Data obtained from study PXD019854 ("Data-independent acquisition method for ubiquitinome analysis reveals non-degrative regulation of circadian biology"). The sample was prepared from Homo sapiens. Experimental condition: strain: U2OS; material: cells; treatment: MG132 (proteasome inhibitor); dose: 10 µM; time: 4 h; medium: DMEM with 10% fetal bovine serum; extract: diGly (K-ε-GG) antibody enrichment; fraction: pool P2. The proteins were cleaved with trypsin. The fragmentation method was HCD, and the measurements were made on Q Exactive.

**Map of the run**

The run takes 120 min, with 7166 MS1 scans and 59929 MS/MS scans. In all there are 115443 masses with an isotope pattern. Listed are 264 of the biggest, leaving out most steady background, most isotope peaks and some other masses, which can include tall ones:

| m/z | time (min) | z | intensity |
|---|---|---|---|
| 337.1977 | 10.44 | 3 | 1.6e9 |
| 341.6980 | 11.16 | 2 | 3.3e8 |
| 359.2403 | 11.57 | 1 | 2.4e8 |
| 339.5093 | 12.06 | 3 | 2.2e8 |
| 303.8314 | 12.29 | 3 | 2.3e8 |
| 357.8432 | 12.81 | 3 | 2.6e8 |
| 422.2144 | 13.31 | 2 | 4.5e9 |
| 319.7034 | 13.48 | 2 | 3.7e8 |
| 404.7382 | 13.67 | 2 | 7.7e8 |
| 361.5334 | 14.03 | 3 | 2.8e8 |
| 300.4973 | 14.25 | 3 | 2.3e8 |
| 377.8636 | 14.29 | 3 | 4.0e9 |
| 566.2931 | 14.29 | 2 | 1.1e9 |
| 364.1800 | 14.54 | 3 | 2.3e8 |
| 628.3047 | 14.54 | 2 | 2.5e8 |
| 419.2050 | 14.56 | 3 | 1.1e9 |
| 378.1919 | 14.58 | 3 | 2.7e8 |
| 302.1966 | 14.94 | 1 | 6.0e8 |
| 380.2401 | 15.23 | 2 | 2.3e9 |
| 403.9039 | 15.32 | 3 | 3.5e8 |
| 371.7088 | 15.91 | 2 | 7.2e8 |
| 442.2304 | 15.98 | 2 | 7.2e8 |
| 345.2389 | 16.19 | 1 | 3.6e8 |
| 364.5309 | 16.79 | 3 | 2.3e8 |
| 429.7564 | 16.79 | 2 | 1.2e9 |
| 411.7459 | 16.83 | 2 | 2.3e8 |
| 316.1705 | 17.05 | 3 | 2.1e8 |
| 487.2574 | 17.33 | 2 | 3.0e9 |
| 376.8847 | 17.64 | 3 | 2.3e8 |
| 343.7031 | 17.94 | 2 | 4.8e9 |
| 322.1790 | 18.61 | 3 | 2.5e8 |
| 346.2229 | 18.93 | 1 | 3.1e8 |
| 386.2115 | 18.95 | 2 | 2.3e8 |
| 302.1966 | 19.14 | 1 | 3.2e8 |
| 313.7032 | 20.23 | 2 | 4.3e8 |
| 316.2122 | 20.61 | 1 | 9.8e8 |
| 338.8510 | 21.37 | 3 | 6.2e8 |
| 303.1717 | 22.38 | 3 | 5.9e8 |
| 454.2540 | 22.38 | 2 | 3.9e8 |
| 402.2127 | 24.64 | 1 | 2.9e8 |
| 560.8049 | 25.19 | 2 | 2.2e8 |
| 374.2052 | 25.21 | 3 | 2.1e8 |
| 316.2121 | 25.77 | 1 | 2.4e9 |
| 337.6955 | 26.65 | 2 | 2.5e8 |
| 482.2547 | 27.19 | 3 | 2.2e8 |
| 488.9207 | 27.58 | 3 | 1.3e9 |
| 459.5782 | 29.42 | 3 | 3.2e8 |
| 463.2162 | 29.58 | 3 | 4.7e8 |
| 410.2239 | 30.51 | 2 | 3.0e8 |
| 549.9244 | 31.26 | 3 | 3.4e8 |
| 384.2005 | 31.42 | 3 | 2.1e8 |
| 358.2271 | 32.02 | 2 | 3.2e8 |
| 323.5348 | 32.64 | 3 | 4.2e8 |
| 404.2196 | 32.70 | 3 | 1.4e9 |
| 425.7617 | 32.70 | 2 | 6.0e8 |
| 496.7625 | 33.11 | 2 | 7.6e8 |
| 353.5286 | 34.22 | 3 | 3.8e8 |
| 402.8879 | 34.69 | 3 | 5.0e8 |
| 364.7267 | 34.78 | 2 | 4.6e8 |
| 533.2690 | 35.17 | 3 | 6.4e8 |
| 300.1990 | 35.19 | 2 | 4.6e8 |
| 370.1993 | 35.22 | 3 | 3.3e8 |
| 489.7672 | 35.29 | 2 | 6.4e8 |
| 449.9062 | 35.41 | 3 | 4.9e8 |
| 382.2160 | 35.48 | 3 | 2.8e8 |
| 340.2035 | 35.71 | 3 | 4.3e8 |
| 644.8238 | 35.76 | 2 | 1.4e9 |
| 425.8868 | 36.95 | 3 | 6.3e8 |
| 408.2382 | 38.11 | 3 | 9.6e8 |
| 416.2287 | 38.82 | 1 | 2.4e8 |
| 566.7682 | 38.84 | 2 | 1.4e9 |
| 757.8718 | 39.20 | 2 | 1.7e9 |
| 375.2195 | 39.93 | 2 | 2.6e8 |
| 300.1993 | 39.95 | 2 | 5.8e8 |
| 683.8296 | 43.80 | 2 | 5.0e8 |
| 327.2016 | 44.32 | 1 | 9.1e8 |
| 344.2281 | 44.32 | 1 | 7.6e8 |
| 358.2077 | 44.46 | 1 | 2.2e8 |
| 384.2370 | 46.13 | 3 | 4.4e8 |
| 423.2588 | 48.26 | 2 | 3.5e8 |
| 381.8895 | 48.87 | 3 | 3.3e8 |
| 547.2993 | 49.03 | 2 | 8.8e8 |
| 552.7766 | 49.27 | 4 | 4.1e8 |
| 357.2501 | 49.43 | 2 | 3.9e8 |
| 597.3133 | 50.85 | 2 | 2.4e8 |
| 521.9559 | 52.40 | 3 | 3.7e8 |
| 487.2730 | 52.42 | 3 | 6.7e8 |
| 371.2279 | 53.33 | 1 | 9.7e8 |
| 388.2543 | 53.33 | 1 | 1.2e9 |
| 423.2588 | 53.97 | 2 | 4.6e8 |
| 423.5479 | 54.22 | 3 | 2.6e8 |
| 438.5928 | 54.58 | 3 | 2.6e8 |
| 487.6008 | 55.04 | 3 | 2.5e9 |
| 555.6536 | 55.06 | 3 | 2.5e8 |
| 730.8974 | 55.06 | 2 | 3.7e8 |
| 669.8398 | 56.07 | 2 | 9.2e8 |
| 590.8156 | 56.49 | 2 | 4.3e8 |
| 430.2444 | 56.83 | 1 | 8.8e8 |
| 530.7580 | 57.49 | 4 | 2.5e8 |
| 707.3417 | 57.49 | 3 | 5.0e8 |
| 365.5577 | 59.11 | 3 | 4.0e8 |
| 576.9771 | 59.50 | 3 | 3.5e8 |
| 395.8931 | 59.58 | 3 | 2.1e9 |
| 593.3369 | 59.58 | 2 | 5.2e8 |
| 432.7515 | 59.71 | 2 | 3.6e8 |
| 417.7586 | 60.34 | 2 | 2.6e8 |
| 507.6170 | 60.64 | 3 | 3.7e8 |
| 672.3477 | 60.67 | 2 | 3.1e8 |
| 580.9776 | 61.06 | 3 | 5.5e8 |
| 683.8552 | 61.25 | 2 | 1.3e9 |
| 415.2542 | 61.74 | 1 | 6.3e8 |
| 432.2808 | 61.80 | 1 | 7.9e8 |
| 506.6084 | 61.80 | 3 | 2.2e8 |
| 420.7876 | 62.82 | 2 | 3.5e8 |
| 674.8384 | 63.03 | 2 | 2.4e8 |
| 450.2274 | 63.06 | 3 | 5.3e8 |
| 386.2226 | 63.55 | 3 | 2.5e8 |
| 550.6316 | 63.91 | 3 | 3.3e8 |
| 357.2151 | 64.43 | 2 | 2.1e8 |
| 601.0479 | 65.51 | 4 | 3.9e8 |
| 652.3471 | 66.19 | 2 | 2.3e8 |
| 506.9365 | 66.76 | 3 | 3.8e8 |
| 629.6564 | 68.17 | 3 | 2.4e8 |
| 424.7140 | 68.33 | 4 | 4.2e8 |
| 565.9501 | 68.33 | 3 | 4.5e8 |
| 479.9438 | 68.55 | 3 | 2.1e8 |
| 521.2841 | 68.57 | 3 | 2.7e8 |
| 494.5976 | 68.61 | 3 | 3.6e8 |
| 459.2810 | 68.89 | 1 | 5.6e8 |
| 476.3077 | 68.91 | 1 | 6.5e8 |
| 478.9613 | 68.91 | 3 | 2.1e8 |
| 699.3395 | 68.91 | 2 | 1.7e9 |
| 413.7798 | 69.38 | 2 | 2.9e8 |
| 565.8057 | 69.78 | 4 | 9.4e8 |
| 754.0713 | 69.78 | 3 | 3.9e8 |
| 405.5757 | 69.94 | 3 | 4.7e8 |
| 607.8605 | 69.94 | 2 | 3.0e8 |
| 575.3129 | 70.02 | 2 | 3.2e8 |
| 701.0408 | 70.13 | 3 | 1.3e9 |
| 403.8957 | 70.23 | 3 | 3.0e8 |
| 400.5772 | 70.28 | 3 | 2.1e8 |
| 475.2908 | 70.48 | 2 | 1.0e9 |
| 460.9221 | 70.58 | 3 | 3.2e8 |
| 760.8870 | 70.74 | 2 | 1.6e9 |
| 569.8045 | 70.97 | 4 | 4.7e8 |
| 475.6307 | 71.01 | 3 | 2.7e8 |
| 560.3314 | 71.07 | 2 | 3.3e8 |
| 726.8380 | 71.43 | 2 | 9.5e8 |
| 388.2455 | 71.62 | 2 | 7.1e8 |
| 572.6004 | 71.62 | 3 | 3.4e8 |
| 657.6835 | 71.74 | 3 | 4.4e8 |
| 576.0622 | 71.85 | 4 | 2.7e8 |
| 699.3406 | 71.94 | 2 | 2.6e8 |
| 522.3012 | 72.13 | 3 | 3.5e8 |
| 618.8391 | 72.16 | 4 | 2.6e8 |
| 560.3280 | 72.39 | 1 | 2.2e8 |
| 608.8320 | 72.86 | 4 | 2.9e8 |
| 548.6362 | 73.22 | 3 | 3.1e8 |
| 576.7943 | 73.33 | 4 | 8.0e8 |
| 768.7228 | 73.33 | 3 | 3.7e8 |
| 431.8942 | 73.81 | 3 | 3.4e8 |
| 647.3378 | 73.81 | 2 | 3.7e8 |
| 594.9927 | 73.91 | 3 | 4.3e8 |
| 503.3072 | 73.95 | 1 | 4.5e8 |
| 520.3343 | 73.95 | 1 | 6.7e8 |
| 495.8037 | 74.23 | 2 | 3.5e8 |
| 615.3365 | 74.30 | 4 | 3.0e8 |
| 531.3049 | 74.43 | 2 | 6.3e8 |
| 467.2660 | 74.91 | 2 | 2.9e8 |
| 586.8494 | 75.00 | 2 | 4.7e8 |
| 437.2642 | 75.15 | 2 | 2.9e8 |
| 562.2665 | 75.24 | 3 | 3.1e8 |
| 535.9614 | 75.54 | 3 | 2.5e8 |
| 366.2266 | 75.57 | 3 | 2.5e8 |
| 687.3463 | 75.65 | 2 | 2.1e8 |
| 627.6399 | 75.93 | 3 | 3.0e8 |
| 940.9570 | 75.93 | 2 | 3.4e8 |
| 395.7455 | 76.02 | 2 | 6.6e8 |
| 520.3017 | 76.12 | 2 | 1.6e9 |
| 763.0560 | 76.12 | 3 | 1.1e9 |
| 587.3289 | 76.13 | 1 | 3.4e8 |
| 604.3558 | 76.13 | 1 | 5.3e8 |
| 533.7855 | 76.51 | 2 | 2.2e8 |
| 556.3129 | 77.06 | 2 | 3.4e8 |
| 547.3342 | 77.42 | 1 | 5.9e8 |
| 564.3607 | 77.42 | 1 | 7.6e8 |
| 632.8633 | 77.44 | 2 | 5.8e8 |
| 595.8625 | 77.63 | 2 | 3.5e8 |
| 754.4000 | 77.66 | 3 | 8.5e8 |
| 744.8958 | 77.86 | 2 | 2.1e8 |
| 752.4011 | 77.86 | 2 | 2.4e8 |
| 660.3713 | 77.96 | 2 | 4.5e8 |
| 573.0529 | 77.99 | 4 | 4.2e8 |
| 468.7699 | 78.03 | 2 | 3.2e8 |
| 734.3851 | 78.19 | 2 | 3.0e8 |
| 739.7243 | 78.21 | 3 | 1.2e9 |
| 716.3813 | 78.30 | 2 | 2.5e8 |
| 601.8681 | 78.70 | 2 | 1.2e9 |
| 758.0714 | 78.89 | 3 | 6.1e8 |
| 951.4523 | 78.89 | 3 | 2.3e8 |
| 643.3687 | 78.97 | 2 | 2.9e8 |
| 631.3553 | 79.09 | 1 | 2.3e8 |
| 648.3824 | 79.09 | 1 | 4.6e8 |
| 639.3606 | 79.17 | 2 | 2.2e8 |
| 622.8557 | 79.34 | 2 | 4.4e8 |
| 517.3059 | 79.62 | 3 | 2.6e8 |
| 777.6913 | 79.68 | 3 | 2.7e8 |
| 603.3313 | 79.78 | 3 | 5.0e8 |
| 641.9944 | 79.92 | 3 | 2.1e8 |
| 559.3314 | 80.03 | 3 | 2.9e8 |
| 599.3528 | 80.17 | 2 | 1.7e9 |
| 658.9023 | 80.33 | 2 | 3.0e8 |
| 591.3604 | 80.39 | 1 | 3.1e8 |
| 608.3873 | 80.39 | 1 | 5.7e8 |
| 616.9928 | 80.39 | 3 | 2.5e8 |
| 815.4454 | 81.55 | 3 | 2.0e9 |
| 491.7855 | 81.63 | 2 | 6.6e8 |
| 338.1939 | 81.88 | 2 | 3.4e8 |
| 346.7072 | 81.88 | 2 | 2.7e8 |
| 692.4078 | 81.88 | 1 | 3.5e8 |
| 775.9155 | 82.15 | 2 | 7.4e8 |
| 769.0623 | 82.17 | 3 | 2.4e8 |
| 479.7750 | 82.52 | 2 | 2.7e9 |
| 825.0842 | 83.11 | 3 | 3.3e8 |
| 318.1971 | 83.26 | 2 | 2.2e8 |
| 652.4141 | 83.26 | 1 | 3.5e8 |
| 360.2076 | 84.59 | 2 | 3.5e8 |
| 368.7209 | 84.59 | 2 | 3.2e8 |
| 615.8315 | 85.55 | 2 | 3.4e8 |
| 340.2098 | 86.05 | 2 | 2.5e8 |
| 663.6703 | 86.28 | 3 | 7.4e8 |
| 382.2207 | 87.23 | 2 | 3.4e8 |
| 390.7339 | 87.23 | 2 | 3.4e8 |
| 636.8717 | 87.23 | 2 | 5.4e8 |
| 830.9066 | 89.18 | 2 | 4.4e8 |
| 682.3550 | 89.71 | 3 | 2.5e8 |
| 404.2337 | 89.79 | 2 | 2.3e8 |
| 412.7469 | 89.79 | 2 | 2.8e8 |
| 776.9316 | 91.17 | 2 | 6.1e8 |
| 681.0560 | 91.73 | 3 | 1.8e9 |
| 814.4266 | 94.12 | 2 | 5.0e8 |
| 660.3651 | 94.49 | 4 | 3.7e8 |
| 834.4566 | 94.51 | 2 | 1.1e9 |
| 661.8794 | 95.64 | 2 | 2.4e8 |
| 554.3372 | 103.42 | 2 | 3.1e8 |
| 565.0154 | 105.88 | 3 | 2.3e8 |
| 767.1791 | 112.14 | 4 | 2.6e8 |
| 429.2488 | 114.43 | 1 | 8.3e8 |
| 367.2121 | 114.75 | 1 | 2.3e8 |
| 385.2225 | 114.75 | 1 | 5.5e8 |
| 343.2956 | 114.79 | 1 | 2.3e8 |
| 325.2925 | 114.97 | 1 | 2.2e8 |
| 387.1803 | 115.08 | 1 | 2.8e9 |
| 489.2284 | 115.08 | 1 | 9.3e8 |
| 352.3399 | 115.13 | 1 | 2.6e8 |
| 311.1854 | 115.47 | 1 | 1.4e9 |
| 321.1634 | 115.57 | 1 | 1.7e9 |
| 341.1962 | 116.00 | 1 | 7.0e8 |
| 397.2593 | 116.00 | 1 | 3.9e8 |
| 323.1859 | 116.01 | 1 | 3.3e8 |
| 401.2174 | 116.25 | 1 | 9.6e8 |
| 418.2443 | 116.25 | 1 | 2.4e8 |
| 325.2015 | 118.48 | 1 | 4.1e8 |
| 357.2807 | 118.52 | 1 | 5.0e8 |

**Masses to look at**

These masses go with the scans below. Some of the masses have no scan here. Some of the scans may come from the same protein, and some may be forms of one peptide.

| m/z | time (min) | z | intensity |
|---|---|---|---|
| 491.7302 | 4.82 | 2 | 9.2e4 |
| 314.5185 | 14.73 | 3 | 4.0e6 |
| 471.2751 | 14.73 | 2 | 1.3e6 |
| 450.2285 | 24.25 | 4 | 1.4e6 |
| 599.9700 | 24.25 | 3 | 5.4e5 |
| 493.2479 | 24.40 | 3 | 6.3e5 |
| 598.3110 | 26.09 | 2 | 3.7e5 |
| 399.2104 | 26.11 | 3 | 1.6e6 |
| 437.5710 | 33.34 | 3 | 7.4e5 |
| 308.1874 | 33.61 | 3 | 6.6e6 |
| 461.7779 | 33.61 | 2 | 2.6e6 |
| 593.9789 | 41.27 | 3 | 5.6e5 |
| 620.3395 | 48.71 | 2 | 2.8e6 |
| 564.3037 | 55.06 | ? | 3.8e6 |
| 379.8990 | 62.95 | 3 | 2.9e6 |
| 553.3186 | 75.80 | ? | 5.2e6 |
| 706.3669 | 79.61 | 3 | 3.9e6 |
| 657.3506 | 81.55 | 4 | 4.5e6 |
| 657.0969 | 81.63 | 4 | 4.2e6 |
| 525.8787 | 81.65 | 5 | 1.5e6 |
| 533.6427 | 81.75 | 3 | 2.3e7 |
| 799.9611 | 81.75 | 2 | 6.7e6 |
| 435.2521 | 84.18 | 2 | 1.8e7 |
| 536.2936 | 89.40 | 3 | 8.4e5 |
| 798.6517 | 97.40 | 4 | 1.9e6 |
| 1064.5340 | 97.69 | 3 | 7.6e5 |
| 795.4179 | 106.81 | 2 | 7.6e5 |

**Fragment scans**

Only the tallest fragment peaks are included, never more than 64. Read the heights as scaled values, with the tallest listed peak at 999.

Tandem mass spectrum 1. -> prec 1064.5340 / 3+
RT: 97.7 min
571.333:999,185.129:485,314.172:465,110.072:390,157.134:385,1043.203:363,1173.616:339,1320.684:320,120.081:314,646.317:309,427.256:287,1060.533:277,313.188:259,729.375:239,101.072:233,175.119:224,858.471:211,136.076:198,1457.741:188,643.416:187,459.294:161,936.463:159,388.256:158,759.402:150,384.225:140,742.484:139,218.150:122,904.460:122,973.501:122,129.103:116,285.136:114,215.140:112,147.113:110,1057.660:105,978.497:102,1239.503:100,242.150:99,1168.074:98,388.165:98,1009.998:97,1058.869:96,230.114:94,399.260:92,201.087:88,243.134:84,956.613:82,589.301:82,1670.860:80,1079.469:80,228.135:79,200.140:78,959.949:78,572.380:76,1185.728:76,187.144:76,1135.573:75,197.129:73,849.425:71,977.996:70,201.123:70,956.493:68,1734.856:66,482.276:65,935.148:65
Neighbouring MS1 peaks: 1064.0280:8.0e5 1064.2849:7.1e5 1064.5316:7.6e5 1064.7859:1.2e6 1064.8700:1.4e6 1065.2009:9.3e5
Interpretation: IPDRPYSLFEGM[Oxidation]AGAIHFLSDVLGPETSR [90%]
Source protein: LanC-like protein 2 (LANCL2, Q9NS86)
Ion assignments:
175.119	y1
589.301	y5
646.317	y6
759.402	y7
858.471	y8
973.501	y9
1060.533	y10
1173.616	y11
1320.684	y12
1457.741	y13
729.375	y13²⁺
482.276	b4
1734.856	b16
936.463	b17²⁺
1009.998	b18²⁺
978.497	y19-H2O²⁺
1670.860	b16-CH4SO
1043.203	prec-CH4SO³⁺
1058.869	prec-NH3³⁺
242.150	int. GAI
313.188	int. AGAI
110.072	imm(H)
120.081	imm(F)
136.076	imm(Y)

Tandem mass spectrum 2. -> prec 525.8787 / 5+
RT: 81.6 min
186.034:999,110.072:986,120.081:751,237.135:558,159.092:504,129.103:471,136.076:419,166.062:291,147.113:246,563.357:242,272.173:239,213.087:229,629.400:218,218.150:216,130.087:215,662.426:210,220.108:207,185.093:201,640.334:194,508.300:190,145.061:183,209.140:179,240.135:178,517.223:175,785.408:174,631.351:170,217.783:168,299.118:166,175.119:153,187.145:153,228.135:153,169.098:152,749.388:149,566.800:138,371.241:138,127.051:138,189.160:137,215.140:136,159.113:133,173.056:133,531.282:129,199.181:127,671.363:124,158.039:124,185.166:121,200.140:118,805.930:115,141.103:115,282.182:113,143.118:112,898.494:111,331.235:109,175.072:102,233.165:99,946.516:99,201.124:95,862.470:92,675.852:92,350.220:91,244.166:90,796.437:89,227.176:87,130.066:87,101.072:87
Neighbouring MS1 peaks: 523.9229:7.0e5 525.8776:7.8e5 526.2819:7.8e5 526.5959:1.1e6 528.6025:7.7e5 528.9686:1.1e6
Interpretation: DGLVHPDPAILFHTC[Carbamidomethyl]HSVGQIIAK [90%]
Source protein: Maestro heat-like repeat-containing protein family member 1 (MROH1, Q8NDA8)
Ion assignments:
147.113	y1
218.150	y2
331.235	y3
629.400	y6
675.852	y12²⁺
749.388	y13²⁺
805.930	y14²⁺
862.470	y15²⁺
946.516	y17²⁺
631.351	y17³⁺
173.056	b2
129.103	y1-H2O
130.087	y1-NH3
200.140	y2-H2O
201.124	y2-NH3
145.061	a2
282.182	int. PAI
350.220	int. LVH
101.072	imm(Q)
110.072	imm(H)
120.081	imm(F)

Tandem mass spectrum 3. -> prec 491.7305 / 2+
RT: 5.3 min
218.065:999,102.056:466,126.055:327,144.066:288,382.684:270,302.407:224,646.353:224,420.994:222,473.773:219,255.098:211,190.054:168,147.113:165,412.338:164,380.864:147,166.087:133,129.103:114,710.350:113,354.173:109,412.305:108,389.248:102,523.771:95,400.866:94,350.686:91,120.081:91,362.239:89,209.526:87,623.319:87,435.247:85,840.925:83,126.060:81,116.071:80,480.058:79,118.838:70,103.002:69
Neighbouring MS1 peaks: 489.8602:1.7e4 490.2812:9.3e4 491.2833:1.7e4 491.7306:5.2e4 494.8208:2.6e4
Interpretation: [Acetyl]-TESSM[Oxidation]K[GG]K [99%]
Source protein: Maestro heat-like repeat-containing protein family member 1 (MROH1, Q8NDA8)
Ion assignments:
147.113	y1
389.248	y2
623.319	y4
710.350	y5
144.066	b1
129.103	y1-H2O
646.353	y5-CH4SO
255.098	b2-H2O
116.071	a1
102.056	imm(E)

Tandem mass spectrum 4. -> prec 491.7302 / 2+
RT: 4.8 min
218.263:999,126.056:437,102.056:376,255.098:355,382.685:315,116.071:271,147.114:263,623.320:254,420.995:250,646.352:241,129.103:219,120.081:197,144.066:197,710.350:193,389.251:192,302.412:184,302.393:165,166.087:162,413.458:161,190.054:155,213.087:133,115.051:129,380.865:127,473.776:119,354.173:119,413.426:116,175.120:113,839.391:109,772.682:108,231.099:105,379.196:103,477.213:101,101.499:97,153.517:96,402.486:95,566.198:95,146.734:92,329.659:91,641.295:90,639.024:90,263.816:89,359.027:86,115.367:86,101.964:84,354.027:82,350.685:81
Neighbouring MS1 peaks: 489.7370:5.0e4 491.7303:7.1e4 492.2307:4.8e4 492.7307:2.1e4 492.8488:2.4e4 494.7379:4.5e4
Same precursor as scan 3. The peaks in common include that scan's b1, y1, y2, y4 and y5.
Interpretation: [Acetyl]-TESSM[Oxidation]K[GG]K [99%]
Source protein: Maestro heat-like repeat-containing protein family member 1 (MROH1, Q8NDA8)
Ion assignments:
147.114	y1
389.251	y2
623.320	y4
710.350	y5
839.391	y6
144.066	b1
129.103	y1-H2O
646.352	y5-CH4SO
255.098	b2-H2O
116.071	a1
477.213	int. SM[Oxidation]K[GG]
102.056	imm(E)

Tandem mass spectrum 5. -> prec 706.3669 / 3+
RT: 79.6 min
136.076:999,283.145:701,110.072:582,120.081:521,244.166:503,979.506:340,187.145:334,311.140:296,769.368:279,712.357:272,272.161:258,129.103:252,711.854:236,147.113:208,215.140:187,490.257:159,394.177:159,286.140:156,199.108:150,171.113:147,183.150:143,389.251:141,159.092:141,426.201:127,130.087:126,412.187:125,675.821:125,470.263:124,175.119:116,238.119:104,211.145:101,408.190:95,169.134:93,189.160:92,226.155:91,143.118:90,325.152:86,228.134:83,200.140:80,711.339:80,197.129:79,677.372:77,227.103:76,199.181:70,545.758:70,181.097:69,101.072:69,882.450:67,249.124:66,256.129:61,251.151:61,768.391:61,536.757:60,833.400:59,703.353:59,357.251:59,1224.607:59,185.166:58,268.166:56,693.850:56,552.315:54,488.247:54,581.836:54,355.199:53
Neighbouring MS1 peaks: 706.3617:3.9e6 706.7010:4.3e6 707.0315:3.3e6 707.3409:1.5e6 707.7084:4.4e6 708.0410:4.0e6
Interpretation: ADVIHGC[Carbamidomethyl]LHSIM[Oxidation]ALLPEPK [90%]
Source protein: Maestro heat-like repeat-containing protein family member 1 (MROH1, Q8NDA8)
Ion assignments:
147.113	y1
244.166	y2
470.263	y4
286.140	b3
545.758	b10²⁺
675.821	b12²⁺
711.339	b13²⁺
129.103	y1-H2O
130.087	y1-NH3
226.155	y2-H2O
355.199	y3-H2O
536.757	b10-H2O²⁺
110.072	imm(H)

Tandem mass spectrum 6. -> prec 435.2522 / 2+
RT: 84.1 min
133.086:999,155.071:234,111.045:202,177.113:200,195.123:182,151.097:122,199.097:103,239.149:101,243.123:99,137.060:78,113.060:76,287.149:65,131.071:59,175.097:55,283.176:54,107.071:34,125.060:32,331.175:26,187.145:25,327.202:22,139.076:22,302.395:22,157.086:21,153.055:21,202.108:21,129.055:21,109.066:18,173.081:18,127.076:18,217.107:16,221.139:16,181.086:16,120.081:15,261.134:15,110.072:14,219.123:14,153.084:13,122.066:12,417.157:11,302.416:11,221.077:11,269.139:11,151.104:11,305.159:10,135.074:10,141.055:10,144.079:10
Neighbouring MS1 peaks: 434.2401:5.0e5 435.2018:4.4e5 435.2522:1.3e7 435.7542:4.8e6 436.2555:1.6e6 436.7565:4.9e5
Interpretation: unidentified

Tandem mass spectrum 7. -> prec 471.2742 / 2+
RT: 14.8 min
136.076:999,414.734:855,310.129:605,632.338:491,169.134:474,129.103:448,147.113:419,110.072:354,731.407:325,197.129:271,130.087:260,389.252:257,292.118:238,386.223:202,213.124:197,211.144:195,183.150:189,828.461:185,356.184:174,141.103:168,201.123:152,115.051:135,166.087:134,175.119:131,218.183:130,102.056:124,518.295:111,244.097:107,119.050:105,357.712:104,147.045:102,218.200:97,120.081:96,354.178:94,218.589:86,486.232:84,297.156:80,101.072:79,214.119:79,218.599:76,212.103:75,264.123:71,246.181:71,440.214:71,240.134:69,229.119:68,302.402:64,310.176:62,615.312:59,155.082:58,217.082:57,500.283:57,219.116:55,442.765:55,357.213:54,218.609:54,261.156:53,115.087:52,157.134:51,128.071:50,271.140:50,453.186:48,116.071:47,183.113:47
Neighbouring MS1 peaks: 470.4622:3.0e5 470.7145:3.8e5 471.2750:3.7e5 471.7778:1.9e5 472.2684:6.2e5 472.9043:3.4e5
Interpretation: LPVNEK[GG]K [99%]
Source protein: Protein wntless homolog (WLS, Q5T9L3) (or a close relative)
Ion assignments:
147.113	y1
389.252	y2
518.295	y3
632.338	y4
731.407	y5
828.461	y6
414.734	y6²⁺
211.144	b2
129.103	y1-H2O
130.087	y1-NH3
500.283	y3-H2O
615.312	y4-NH3
183.150	a2
440.214	int. PVNE
486.232	int. NEK[GG]
102.056	imm(E)

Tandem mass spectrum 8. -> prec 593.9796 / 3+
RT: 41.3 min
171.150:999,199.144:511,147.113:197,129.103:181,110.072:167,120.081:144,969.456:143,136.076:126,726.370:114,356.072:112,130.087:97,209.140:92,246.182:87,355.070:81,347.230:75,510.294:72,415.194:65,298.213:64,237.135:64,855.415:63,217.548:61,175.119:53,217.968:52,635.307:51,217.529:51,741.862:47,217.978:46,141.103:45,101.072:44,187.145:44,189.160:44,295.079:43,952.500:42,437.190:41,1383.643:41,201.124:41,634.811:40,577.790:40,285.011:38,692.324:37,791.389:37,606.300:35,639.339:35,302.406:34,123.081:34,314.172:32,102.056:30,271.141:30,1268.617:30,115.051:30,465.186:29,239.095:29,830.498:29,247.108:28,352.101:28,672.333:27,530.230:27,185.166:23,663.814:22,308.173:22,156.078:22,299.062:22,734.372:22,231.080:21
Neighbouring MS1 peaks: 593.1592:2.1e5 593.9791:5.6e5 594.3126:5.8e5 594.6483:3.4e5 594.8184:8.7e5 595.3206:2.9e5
Interpretation: VVVVDGK[GG]NESEYTVK [99%]
Source protein: Disintegrin and metalloproteinase domain-containing protein 17 (ADAM17, P78536)
Ion assignments:
147.113	y1
246.182	y2
347.230	y3
510.294	y4
639.339	y5
726.370	y6
855.415	y7
969.456	y8
606.300	y9²⁺
1268.617	y10
634.811	y10²⁺
1383.643	y11
692.324	y11²⁺
741.862	y12²⁺
791.389	y13²⁺
199.144	b2
298.213	b3
129.103	y1-H2O
130.087	y1-NH3
171.150	a2
201.124	int. TV
314.172	int. VVD
415.194	int. DGK[GG]
102.056	imm(E)
136.076	imm(Y)
635.307	y10²⁺ iso1

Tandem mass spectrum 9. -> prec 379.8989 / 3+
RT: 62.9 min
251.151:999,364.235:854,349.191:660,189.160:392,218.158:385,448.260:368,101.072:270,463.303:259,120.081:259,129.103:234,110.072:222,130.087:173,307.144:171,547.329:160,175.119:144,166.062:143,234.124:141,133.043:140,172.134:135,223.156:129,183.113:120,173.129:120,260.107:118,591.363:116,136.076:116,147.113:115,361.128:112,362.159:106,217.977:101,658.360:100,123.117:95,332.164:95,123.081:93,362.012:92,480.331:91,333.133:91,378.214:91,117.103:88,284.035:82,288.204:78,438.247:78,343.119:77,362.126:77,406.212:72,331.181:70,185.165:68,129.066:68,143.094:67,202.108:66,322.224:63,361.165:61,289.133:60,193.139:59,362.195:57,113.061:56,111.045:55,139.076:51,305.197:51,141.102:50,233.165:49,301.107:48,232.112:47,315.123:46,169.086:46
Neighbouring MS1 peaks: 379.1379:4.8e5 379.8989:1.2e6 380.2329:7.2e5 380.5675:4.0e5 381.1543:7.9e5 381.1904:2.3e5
Interpretation: no peptide assigned

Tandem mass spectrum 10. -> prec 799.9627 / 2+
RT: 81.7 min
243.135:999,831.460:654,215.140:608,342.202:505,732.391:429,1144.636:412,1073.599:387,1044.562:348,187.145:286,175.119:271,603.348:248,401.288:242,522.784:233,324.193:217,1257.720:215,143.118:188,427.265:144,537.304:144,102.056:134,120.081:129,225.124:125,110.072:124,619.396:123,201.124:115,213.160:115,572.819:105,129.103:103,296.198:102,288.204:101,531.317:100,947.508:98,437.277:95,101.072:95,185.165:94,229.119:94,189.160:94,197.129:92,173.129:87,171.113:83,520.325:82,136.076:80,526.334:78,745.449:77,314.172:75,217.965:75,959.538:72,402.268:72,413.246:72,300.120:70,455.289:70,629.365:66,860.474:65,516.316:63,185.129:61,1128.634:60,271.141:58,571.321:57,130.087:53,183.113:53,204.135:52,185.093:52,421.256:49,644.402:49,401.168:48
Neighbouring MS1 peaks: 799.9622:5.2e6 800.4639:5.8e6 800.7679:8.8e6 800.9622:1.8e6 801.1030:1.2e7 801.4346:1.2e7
Interpretation: ELVLAK[GG]VESDILR [99%]
Source protein: Maestro heat-like repeat-containing protein family member 1 (MROH1, Q8NDA8)
Ion assignments:
175.119	y1
288.204	y2
401.288	y3
516.316	y4
603.348	y5
732.391	y6
831.460	y7
1073.599	y8
537.304	y8²⁺
1144.636	y9
572.819	y9²⁺
1257.720	y10
629.365	y10²⁺
243.135	b2
342.202	b3
455.289	b4
225.124	b2-H2O
324.193	b3-H2O
437.277	b4-H2O
102.056	a1
215.140	a2
185.129	int. LA
185.165	int. LV-CO
201.124	int. VE-CO
213.160	int. LV
229.119	int. VE
427.265	int. LAK[GG]
526.334	int. VLAK[GG]

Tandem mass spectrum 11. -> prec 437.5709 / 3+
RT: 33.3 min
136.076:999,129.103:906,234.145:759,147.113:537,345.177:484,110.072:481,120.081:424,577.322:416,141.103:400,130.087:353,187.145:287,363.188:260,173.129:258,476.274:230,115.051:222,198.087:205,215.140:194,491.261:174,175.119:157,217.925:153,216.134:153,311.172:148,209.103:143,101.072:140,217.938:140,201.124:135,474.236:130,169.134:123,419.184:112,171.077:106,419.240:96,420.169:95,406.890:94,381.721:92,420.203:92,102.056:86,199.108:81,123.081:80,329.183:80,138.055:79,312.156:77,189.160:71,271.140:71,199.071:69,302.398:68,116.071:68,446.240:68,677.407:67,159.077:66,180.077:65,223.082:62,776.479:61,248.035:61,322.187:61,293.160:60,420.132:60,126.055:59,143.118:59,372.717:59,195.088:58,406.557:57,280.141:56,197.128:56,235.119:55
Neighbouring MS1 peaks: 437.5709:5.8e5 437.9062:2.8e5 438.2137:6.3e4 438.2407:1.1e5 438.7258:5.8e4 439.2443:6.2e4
Interpretation: QSIYK[GG]TIESK [99%]
Source protein: Disintegrin and metalloproteinase domain-containing protein 17 (ADAM17, P78536)
Ion assignments:
147.113	y1
234.145	y2
363.188	y3
476.274	y4
577.322	y5
329.183	b3
129.103	y1-H2O
130.087	y1-NH3
216.134	y2-H2O
345.177	y3-H2O
198.087	b2-H2O
199.071	b2-NH3
311.172	b3-H2O
312.156	b3-NH3
474.236	b4-H2O
101.072	a1
173.129	int. SI-CO
187.145	int. TI-CO
197.128	int. TI-H2O
201.124	int. SI
215.140	int. TI
102.056	imm(E)
136.076	imm(Y)

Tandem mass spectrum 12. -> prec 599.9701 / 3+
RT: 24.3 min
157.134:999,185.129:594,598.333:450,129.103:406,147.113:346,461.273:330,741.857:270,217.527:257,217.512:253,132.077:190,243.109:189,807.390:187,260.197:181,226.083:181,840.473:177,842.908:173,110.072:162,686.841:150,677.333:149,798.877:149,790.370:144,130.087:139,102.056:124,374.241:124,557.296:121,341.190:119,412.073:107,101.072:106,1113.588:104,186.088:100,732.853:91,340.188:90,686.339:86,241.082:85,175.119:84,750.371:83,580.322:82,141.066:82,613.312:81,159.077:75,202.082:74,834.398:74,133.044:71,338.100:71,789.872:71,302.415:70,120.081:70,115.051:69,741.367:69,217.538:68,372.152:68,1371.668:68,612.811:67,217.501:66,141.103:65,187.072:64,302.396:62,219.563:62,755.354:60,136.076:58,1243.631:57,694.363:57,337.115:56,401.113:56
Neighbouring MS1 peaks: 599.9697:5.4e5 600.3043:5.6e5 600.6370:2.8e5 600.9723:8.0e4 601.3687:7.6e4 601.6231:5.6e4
Interpretation: LANQEEC[Carbamidomethyl]LK[GG]HSNLK [99%]
Source protein: Protein BCAP (ODF2L, Q9ULJ1)
Ion assignments:
147.113	y1
260.197	y2
374.241	y3
461.273	y4
598.333	y5
840.473	y6
1113.588	y8
557.296	y8²⁺
1371.668	y10
686.339	y10²⁺
750.371	y11²⁺
807.390	y12²⁺
842.908	y13²⁺
185.129	b2
129.103	y1-H2O
130.087	y1-NH3
580.322	y5-H2O
612.811	y9-H2O²⁺
677.333	y10-H2O²⁺
741.367	y11-H2O²⁺
741.857	y11-NH3²⁺
798.877	y12-NH3²⁺
834.398	y13-NH3²⁺
157.134	a2
186.088	int. AN
202.082	int. SN
243.109	int. NQ
372.152	int. NQE
101.072	imm(Q)
102.056	imm(E)
110.072	imm(H)
133.044	imm(C(cam))
613.312	y9-H2O²⁺ iso1

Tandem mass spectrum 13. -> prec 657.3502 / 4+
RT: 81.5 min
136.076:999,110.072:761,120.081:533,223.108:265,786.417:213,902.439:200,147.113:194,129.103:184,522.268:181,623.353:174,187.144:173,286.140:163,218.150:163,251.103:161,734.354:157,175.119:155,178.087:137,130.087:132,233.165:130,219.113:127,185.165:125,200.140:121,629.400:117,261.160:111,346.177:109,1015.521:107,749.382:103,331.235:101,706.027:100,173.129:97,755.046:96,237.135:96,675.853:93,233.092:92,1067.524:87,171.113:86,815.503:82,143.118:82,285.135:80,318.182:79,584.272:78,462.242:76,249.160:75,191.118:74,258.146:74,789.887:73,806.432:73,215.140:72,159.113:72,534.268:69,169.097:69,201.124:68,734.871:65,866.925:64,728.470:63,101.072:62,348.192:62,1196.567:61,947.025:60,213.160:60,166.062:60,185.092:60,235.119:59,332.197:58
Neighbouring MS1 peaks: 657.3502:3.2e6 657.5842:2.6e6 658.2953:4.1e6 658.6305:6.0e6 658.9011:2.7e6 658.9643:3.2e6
Interpretation: DGLVHPDPAILFHTC[Carbamidomethyl]HSVGQIIAK via the M+1 peak [99%]
Source protein: Maestro heat-like repeat-containing protein family member 1 (MROH1, Q8NDA8)
Ion assignments:
147.113	y1
218.150	y2
331.235	y3
629.400	y6
728.470	y7
815.503	y8
675.853	y12²⁺
749.382	y13²⁺
286.140	b3
522.268	b5
734.354	b7
902.439	b9
1015.521	b10
129.103	y1-H2O
130.087	y1-NH3
200.140	y2-H2O
201.124	y2-NH3
258.146	a3
101.072	imm(Q)
110.072	imm(H)
120.081	imm(F)

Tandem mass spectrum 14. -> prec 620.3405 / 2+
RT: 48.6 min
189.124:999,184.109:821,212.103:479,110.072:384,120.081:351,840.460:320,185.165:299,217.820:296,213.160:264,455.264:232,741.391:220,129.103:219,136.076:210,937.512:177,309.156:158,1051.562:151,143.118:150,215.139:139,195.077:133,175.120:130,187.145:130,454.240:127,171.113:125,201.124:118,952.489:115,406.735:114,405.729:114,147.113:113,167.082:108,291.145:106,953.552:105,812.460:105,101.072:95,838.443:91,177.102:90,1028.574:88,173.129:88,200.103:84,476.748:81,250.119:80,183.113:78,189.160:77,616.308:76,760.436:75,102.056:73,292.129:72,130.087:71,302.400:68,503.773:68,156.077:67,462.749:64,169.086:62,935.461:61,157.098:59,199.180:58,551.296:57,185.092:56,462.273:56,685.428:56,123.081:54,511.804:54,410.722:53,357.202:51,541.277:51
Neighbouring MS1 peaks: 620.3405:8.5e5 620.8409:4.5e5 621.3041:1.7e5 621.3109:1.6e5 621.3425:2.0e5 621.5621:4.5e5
Interpretation: NPPGGK[GG]SSLVLG [90%]
Source protein: Jupiter microtubule associated homolog 1 (JPT1, Q9UK76)
Ion assignments:
189.124	y2
1028.574	y10
212.103	b2
309.156	b3
952.489	b9
476.748	b9²⁺
1051.562	b10
171.113	y2-H2O
195.077	b2-NH3
291.145	b3-H2O
292.129	b3-NH3
935.461	b9-NH3
184.109	a2
454.240	int. PGGK[GG]
541.277	int. PGGK[GG]S
551.296	int. PPGGK[GG]

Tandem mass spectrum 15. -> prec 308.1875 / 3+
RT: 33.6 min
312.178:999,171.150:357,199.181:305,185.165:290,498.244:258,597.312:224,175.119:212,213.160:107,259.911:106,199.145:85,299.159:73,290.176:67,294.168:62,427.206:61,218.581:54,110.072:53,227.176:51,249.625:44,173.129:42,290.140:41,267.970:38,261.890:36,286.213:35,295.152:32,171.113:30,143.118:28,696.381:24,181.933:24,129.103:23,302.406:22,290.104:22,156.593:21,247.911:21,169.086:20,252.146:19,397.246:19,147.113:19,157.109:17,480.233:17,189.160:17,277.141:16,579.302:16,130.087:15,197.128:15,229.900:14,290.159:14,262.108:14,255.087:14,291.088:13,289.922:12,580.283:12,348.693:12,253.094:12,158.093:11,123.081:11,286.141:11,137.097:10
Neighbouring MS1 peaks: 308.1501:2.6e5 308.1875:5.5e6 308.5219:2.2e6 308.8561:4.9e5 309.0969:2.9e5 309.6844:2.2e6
Interpretation: LLVVADHR [99%]
Source protein: Disintegrin and metalloproteinase domain-containing protein 17 (ADAM17, P78536)
Ion assignments:
175.119	y1
312.178	y2
156.593	y2²⁺
427.206	y3
498.244	y4
249.625	y4²⁺
597.312	y5
299.159	y5²⁺
696.381	y6
348.693	y6²⁺
227.176	b2
157.109	y1-H2O
158.093	y1-NH3
294.168	y2-H2O
295.152	y2-NH3
480.233	y4-H2O
579.302	y5-H2O
580.283	y5-NH3
199.181	a2
143.118	int. VA-CO
171.113	int. VA
171.150	int. VV-CO
185.165	int. LV-CO
199.145	int. VV
213.160	int. LV
253.094	int. DH
286.141	int. VAD
110.072	imm(H)

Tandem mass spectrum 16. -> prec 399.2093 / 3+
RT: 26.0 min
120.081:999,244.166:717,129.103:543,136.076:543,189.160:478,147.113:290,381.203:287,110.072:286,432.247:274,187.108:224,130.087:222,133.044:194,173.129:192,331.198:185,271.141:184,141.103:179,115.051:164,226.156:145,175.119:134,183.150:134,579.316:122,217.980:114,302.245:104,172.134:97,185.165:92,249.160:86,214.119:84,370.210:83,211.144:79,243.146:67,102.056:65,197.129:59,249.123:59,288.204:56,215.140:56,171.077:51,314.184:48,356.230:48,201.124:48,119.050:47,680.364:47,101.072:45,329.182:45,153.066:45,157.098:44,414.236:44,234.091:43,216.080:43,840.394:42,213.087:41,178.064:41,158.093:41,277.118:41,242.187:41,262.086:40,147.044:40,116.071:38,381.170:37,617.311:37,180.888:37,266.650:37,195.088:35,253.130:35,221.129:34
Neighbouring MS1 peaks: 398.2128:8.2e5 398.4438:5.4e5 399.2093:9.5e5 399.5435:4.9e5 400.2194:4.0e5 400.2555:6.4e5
Interpretation: LK[GG]C[Carbamidomethyl]TFTSPK [99%]
Source protein: Protein wntless homolog (WLS, Q5T9L3)
Ion assignments:
147.113	y1
244.166	y2
331.198	y3
432.247	y4
579.316	y5
680.364	y6
840.394	y7
356.230	b2
617.311	b4
129.103	y1-H2O
130.087	y1-NH3
226.156	y2-H2O
157.098	y3-H2O²⁺
414.236	y4-H2O
120.081	imm(F)
133.044	imm(C(cam))

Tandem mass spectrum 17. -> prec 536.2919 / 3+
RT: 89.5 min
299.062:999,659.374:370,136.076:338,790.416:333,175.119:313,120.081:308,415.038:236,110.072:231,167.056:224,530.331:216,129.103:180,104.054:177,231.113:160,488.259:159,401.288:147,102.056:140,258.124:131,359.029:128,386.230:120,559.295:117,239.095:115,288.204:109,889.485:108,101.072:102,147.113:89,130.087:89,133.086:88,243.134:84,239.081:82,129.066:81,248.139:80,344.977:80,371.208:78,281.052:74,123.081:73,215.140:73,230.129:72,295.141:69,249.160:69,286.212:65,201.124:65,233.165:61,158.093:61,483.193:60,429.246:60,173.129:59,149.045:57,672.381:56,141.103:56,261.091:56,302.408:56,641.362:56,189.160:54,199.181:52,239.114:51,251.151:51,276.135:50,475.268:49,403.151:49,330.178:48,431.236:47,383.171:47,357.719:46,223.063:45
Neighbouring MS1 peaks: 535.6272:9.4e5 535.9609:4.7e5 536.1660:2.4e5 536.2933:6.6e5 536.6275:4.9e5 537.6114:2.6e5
Interpretation: QFISK[GG]VMEELLR [99%]
Source protein: Maestro heat-like repeat-containing protein family member 1 (MROH1, Q8NDA8)
Ion assignments:
175.119	y1
288.204	y2
401.288	y3
530.331	y4
659.374	y5
790.416	y6
889.485	y7
276.135	b2
158.093	y1-NH3
641.362	y5-H2O
258.124	b2-H2O
371.208	b3-H2O
101.072	a1
248.139	a2
429.246	int. SK[GG]V
102.056	imm(E)
104.054	imm(M)
120.081	imm(F)

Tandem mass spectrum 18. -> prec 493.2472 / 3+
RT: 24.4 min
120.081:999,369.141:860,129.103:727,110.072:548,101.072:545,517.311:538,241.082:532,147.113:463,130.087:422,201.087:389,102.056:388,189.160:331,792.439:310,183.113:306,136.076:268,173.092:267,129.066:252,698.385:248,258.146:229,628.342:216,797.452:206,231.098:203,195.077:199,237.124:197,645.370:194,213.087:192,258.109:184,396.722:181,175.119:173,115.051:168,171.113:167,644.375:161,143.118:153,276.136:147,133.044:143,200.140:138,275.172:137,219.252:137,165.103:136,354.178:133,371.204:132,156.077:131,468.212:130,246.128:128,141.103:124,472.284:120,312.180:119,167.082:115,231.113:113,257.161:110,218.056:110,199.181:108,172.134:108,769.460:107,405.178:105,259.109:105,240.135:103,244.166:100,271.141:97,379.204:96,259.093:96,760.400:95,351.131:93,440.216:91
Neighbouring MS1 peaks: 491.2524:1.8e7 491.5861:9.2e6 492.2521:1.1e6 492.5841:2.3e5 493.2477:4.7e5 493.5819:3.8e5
Interpretation: EEQVAEFQK[GG]QK [99%]
Source protein: Tryptophan 2,3-dioxygenase (TDO2, P48775)
Ion assignments:
147.113	y1
275.172	y2
517.311	y3
645.370	y4
792.439	y5
396.722	y5²⁺
259.093	b2
129.103	y1-H2O
130.087	y1-NH3
257.161	y2-H2O
258.146	y2-NH3
628.342	y4-NH3
241.082	b2-H2O
369.141	b3-H2O
468.212	b4-H2O
102.056	a1
231.098	a2
405.178	int. EFQ
101.072	imm(Q)
120.081	imm(F)

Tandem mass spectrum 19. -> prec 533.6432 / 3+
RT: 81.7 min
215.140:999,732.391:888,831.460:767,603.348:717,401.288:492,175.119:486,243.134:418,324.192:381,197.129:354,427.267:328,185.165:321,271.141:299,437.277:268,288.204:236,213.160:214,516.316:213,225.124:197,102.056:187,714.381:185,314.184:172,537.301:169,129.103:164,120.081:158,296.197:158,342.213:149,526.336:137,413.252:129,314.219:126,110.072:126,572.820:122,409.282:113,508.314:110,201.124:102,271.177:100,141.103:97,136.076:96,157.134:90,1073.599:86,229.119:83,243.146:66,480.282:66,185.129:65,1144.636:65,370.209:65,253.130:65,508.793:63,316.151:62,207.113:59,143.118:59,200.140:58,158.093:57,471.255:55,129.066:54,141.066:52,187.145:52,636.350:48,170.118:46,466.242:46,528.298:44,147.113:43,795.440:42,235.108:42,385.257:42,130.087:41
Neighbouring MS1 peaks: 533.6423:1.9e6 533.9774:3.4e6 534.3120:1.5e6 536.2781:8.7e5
Same neutral mass as scan 10, in a different charge state and at about the same time. Recurring here: scan 10's y4, y5, y6, y7, y8, y8²⁺, y9 and y9²⁺.
Interpretation: ELVLAK[GG]VESDILR [99%]
Source protein: Maestro heat-like repeat-containing protein family member 1 (MROH1, Q8NDA8)
Ion assignments:
175.119	y1
288.204	y2
401.288	y3
516.316	y4
603.348	y5
732.391	y6
831.460	y7
1073.599	y8
537.301	y8²⁺
1144.636	y9
572.820	y9²⁺
243.134	b2
158.093	y1-NH3
271.177	y2-NH3
714.381	y6-H2O
528.298	y8-H2O²⁺
225.124	b2-H2O
324.192	b3-H2O
437.277	b4-H2O
508.314	b5-H2O
102.056	a1
215.140	a2
157.134	int. LA-CO
185.129	int. LA
185.165	int. LV-CO
201.124	int. VE-CO
213.160	int. LV
229.119	int. VE
314.184	int. AK[GG]
314.219	int. K[GG]V-CO
316.151	int. VES
342.213	int. K[GG]V
413.252	int. AK[GG]V
427.267	int. LAK[GG]
471.255	int. K[GG]VE
526.336	int. VLAK[GG]

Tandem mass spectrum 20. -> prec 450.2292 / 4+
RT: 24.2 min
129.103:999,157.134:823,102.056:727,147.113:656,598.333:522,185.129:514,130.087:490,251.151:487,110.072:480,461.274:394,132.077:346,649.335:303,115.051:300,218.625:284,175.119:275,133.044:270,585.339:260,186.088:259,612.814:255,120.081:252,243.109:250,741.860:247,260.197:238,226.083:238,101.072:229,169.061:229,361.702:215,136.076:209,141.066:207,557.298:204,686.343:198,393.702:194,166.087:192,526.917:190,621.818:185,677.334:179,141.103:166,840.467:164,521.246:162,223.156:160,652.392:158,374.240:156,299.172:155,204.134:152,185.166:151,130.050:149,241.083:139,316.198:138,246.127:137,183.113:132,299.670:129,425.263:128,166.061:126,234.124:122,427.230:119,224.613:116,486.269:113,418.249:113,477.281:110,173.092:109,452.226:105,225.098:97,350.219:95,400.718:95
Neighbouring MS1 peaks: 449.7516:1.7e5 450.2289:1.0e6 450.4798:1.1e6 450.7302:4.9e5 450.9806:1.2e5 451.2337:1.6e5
Same neutral mass as scan 12, at another charge and at about the same time. Recurring here: that scan's y1, y2, y3, y4, y5, y6, y8²⁺ and y10²⁺.
Interpretation: LANQEEC[Carbamidomethyl]LK[GG]HSNLK [99%]
Source protein: Protein BCAP (ODF2L, Q9ULJ1)
Ion assignments:
147.113	y1
260.197	y2
374.240	y3
461.274	y4
598.333	y5
299.670	y5²⁺
840.467	y6
477.281	y7²⁺
557.298	y8²⁺
621.818	y9²⁺
686.343	y10²⁺
185.129	b2
299.172	b3
427.230	b4
129.103	y1-H2O
130.087	y1-NH3
612.814	y9-H2O²⁺
677.334	y10-H2O²⁺
741.860	y11-NH3²⁺
157.134	a2
452.226	int. HSNL
101.072	imm(Q)
102.056	imm(E)
110.072	imm(H)
133.044	imm(C(cam))

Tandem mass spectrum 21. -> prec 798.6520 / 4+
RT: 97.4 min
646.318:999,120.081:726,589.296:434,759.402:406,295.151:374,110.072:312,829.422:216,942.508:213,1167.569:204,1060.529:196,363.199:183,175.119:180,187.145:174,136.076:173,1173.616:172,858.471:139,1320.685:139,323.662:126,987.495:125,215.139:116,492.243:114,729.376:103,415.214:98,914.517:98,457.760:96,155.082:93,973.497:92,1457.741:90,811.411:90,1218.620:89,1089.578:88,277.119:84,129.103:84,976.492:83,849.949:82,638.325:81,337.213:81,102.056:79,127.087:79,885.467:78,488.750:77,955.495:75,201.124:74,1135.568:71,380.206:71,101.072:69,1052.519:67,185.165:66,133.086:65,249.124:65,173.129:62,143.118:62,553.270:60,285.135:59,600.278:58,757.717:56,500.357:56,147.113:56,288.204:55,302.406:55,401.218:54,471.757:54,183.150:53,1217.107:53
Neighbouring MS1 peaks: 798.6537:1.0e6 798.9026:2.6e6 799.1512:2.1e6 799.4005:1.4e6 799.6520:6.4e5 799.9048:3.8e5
The same neutral mass as scan 1, at another charge and at about the same time. Recurring here: scan 1's y7, y8, y9, y10, y11, y12, y13 and y13²⁺.
Interpretation: IPDRPYSLFEGM[Oxidation]AGAIHFLSDVLGPETSR [99%]
Source protein: LanC-like protein 2 (LANCL2, Q9NS86)
Ion assignments:
175.119	y1
363.199	y3
492.243	y4
589.296	y5
295.151	y5²⁺
646.318	y6
323.662	y6²⁺
759.402	y7
380.206	y7²⁺
858.471	y8
973.497	y9
1060.529	y10
1173.616	y11
1320.685	y12
1457.741	y13
729.376	y13²⁺
849.949	y16²⁺
885.467	y17²⁺
987.495	y19²⁺
829.422	b7
415.214	b7²⁺
942.508	b8
471.757	b8²⁺
1089.578	b9
1218.620	b10
638.325	b11²⁺
1167.569	b21²⁺
1217.107	b22²⁺
955.495	y9-H2O
811.411	b7-H2O
183.150	a2
914.517	a8
127.087	int. GP-CO
155.082	int. GP
173.129	int. SL-CO
201.124	int. SL
249.124	int. FE-CO
277.119	int. FE
285.135	int. HF
102.056	imm(E)
110.072	imm(H)
120.081	imm(F)
136.076	imm(Y)

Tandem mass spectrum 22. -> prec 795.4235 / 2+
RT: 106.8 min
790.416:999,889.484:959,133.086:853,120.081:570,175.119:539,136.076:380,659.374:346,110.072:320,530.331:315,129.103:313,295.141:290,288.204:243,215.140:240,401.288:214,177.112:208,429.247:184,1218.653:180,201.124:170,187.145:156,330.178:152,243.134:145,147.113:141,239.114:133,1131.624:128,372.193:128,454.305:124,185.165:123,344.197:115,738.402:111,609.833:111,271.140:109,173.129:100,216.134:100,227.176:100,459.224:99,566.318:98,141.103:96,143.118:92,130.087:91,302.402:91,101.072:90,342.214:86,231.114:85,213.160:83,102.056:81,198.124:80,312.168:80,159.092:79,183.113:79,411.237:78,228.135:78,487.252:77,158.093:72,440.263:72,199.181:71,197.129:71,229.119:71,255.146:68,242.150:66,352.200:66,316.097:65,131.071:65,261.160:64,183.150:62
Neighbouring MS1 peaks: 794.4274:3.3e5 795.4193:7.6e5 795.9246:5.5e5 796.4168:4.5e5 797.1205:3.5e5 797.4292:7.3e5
Relative to scan 17, the neutral mass is about 17.02 Da lighter. Recurring here: that scan's y1, y2, y3, y4, y5, y6 and y7.
Interpretation: [Gln->pyro-Glu]-QFISK[GG]VMEELLR [99%]
Source protein: Maestro heat-like repeat-containing protein family member 1 (MROH1, Q8NDA8)
Ion assignments:
175.119	y1
288.204	y2
401.288	y3
530.331	y4
659.374	y5
790.416	y6
889.484	y7
1131.624	y8
566.318	y8²⁺
1218.653	y9
609.833	y9²⁺
372.193	b3
459.224	b4
158.093	y1-NH3
231.114	a2
344.197	a3
173.129	int. IS-CO
183.113	int. IS-H2O
199.181	int. LL-CO
201.124	int. IS
215.140	int. EL-CO
227.176	int. LL
243.134	int. EL
261.160	int. FI
312.168	int. SK[GG]-H2O
330.178	int. SK[GG]
342.214	int. K[GG]V
411.237	int. SK[GG]V-H2O
429.247	int. SK[GG]V
101.072	imm(Q)
102.056	imm(E)
120.081	imm(F)

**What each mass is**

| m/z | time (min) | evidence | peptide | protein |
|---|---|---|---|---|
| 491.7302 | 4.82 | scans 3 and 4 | [Acetyl]-TESSM[Oxidation]K[GG]K | MROH1 |
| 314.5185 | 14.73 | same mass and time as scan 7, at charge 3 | LPVNEK[GG]K | WLS (or a close relative) |
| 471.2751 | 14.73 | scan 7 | LPVNEK[GG]K | WLS (or a close relative) |
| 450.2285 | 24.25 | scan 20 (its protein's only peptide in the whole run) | LANQEEC[Carbamidomethyl]LK[GG]HSNLK | ODF2L (rests on one peptide) |
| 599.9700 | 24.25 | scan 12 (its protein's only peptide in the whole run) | LANQEEC[Carbamidomethyl]LK[GG]HSNLK | ODF2L (rests on one peptide) |
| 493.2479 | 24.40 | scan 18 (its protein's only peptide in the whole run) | EEQVAEFQK[GG]QK | TDO2 (rests on one peptide) |
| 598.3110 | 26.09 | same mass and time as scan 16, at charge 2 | LK[GG]C[Carbamidomethyl]TFTSPK | WLS |
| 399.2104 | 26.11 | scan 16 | LK[GG]C[Carbamidomethyl]TFTSPK | WLS |
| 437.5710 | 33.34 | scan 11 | QSIYK[GG]TIESK | ADAM17 |
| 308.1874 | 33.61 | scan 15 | LLVVADHR | ADAM17 |
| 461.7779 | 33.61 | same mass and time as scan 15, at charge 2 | LLVVADHR | ADAM17 |
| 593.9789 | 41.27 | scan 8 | VVVVDGK[GG]NESEYTVK | ADAM17 |
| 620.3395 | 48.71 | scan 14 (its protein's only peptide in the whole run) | NPPGGK[GG]SSLVLG | JPT1 (rests on one peptide) |
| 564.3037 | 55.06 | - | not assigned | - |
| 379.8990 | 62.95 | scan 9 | not assigned | - |
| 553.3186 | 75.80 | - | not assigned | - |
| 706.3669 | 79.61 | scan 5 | ADVIHGC[Carbamidomethyl]LHSIM[Oxidation]ALLPEPK | MROH1 |
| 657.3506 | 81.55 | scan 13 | DGLVHPDPAILFHTC[Carbamidomethyl]HSVGQIIAK via the M+1 peak | MROH1 |
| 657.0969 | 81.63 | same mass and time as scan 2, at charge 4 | DGLVHPDPAILFHTC[Carbamidomethyl]HSVGQIIAK | MROH1 |
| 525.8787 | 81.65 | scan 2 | DGLVHPDPAILFHTC[Carbamidomethyl]HSVGQIIAK | MROH1 |
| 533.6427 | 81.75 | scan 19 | ELVLAK[GG]VESDILR | MROH1 |
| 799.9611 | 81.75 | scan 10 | ELVLAK[GG]VESDILR | MROH1 |
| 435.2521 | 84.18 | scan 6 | not assigned | - |
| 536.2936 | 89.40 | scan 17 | QFISK[GG]VMEELLR | MROH1 |
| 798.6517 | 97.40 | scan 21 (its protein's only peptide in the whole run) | IPDRPYSLFEGM[Oxidation]AGAIHFLSDVLGPETSR | LANCL2 (rests on one peptide) |
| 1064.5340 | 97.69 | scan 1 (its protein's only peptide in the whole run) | IPDRPYSLFEGM[Oxidation]AGAIHFLSDVLGPETSR | LANCL2 (rests on one peptide) |
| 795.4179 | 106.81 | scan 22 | [Gln->pyro-Glu]-QFISK[GG]VMEELLR | MROH1 |

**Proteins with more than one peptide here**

- Scans 2, 3, 4, 5, 10, 13, 17, 19 and 22: 5 peptides of Maestro heat-like repeat-containing protein family member 1 (MROH1, Q8NDA8). These scans cover residues 2-8, 120-131, 754-766, 864-882 and 1021-1044 of its 1641 residues.
- Scans 7 and 16: 2 peptides of Protein wntless homolog (WLS, Q5T9L3). These scans cover residues 160-168 and 201-207 of its 541 residues. 1 of the peptides could also come from a close relative.
- Scans 8, 11 and 15: 3 peptides of Disintegrin and metalloproteinase domain-containing protein 17 (ADAM17, P78536). These scans cover residues 96-110, 227-234 and 456-465 of its 824 residues.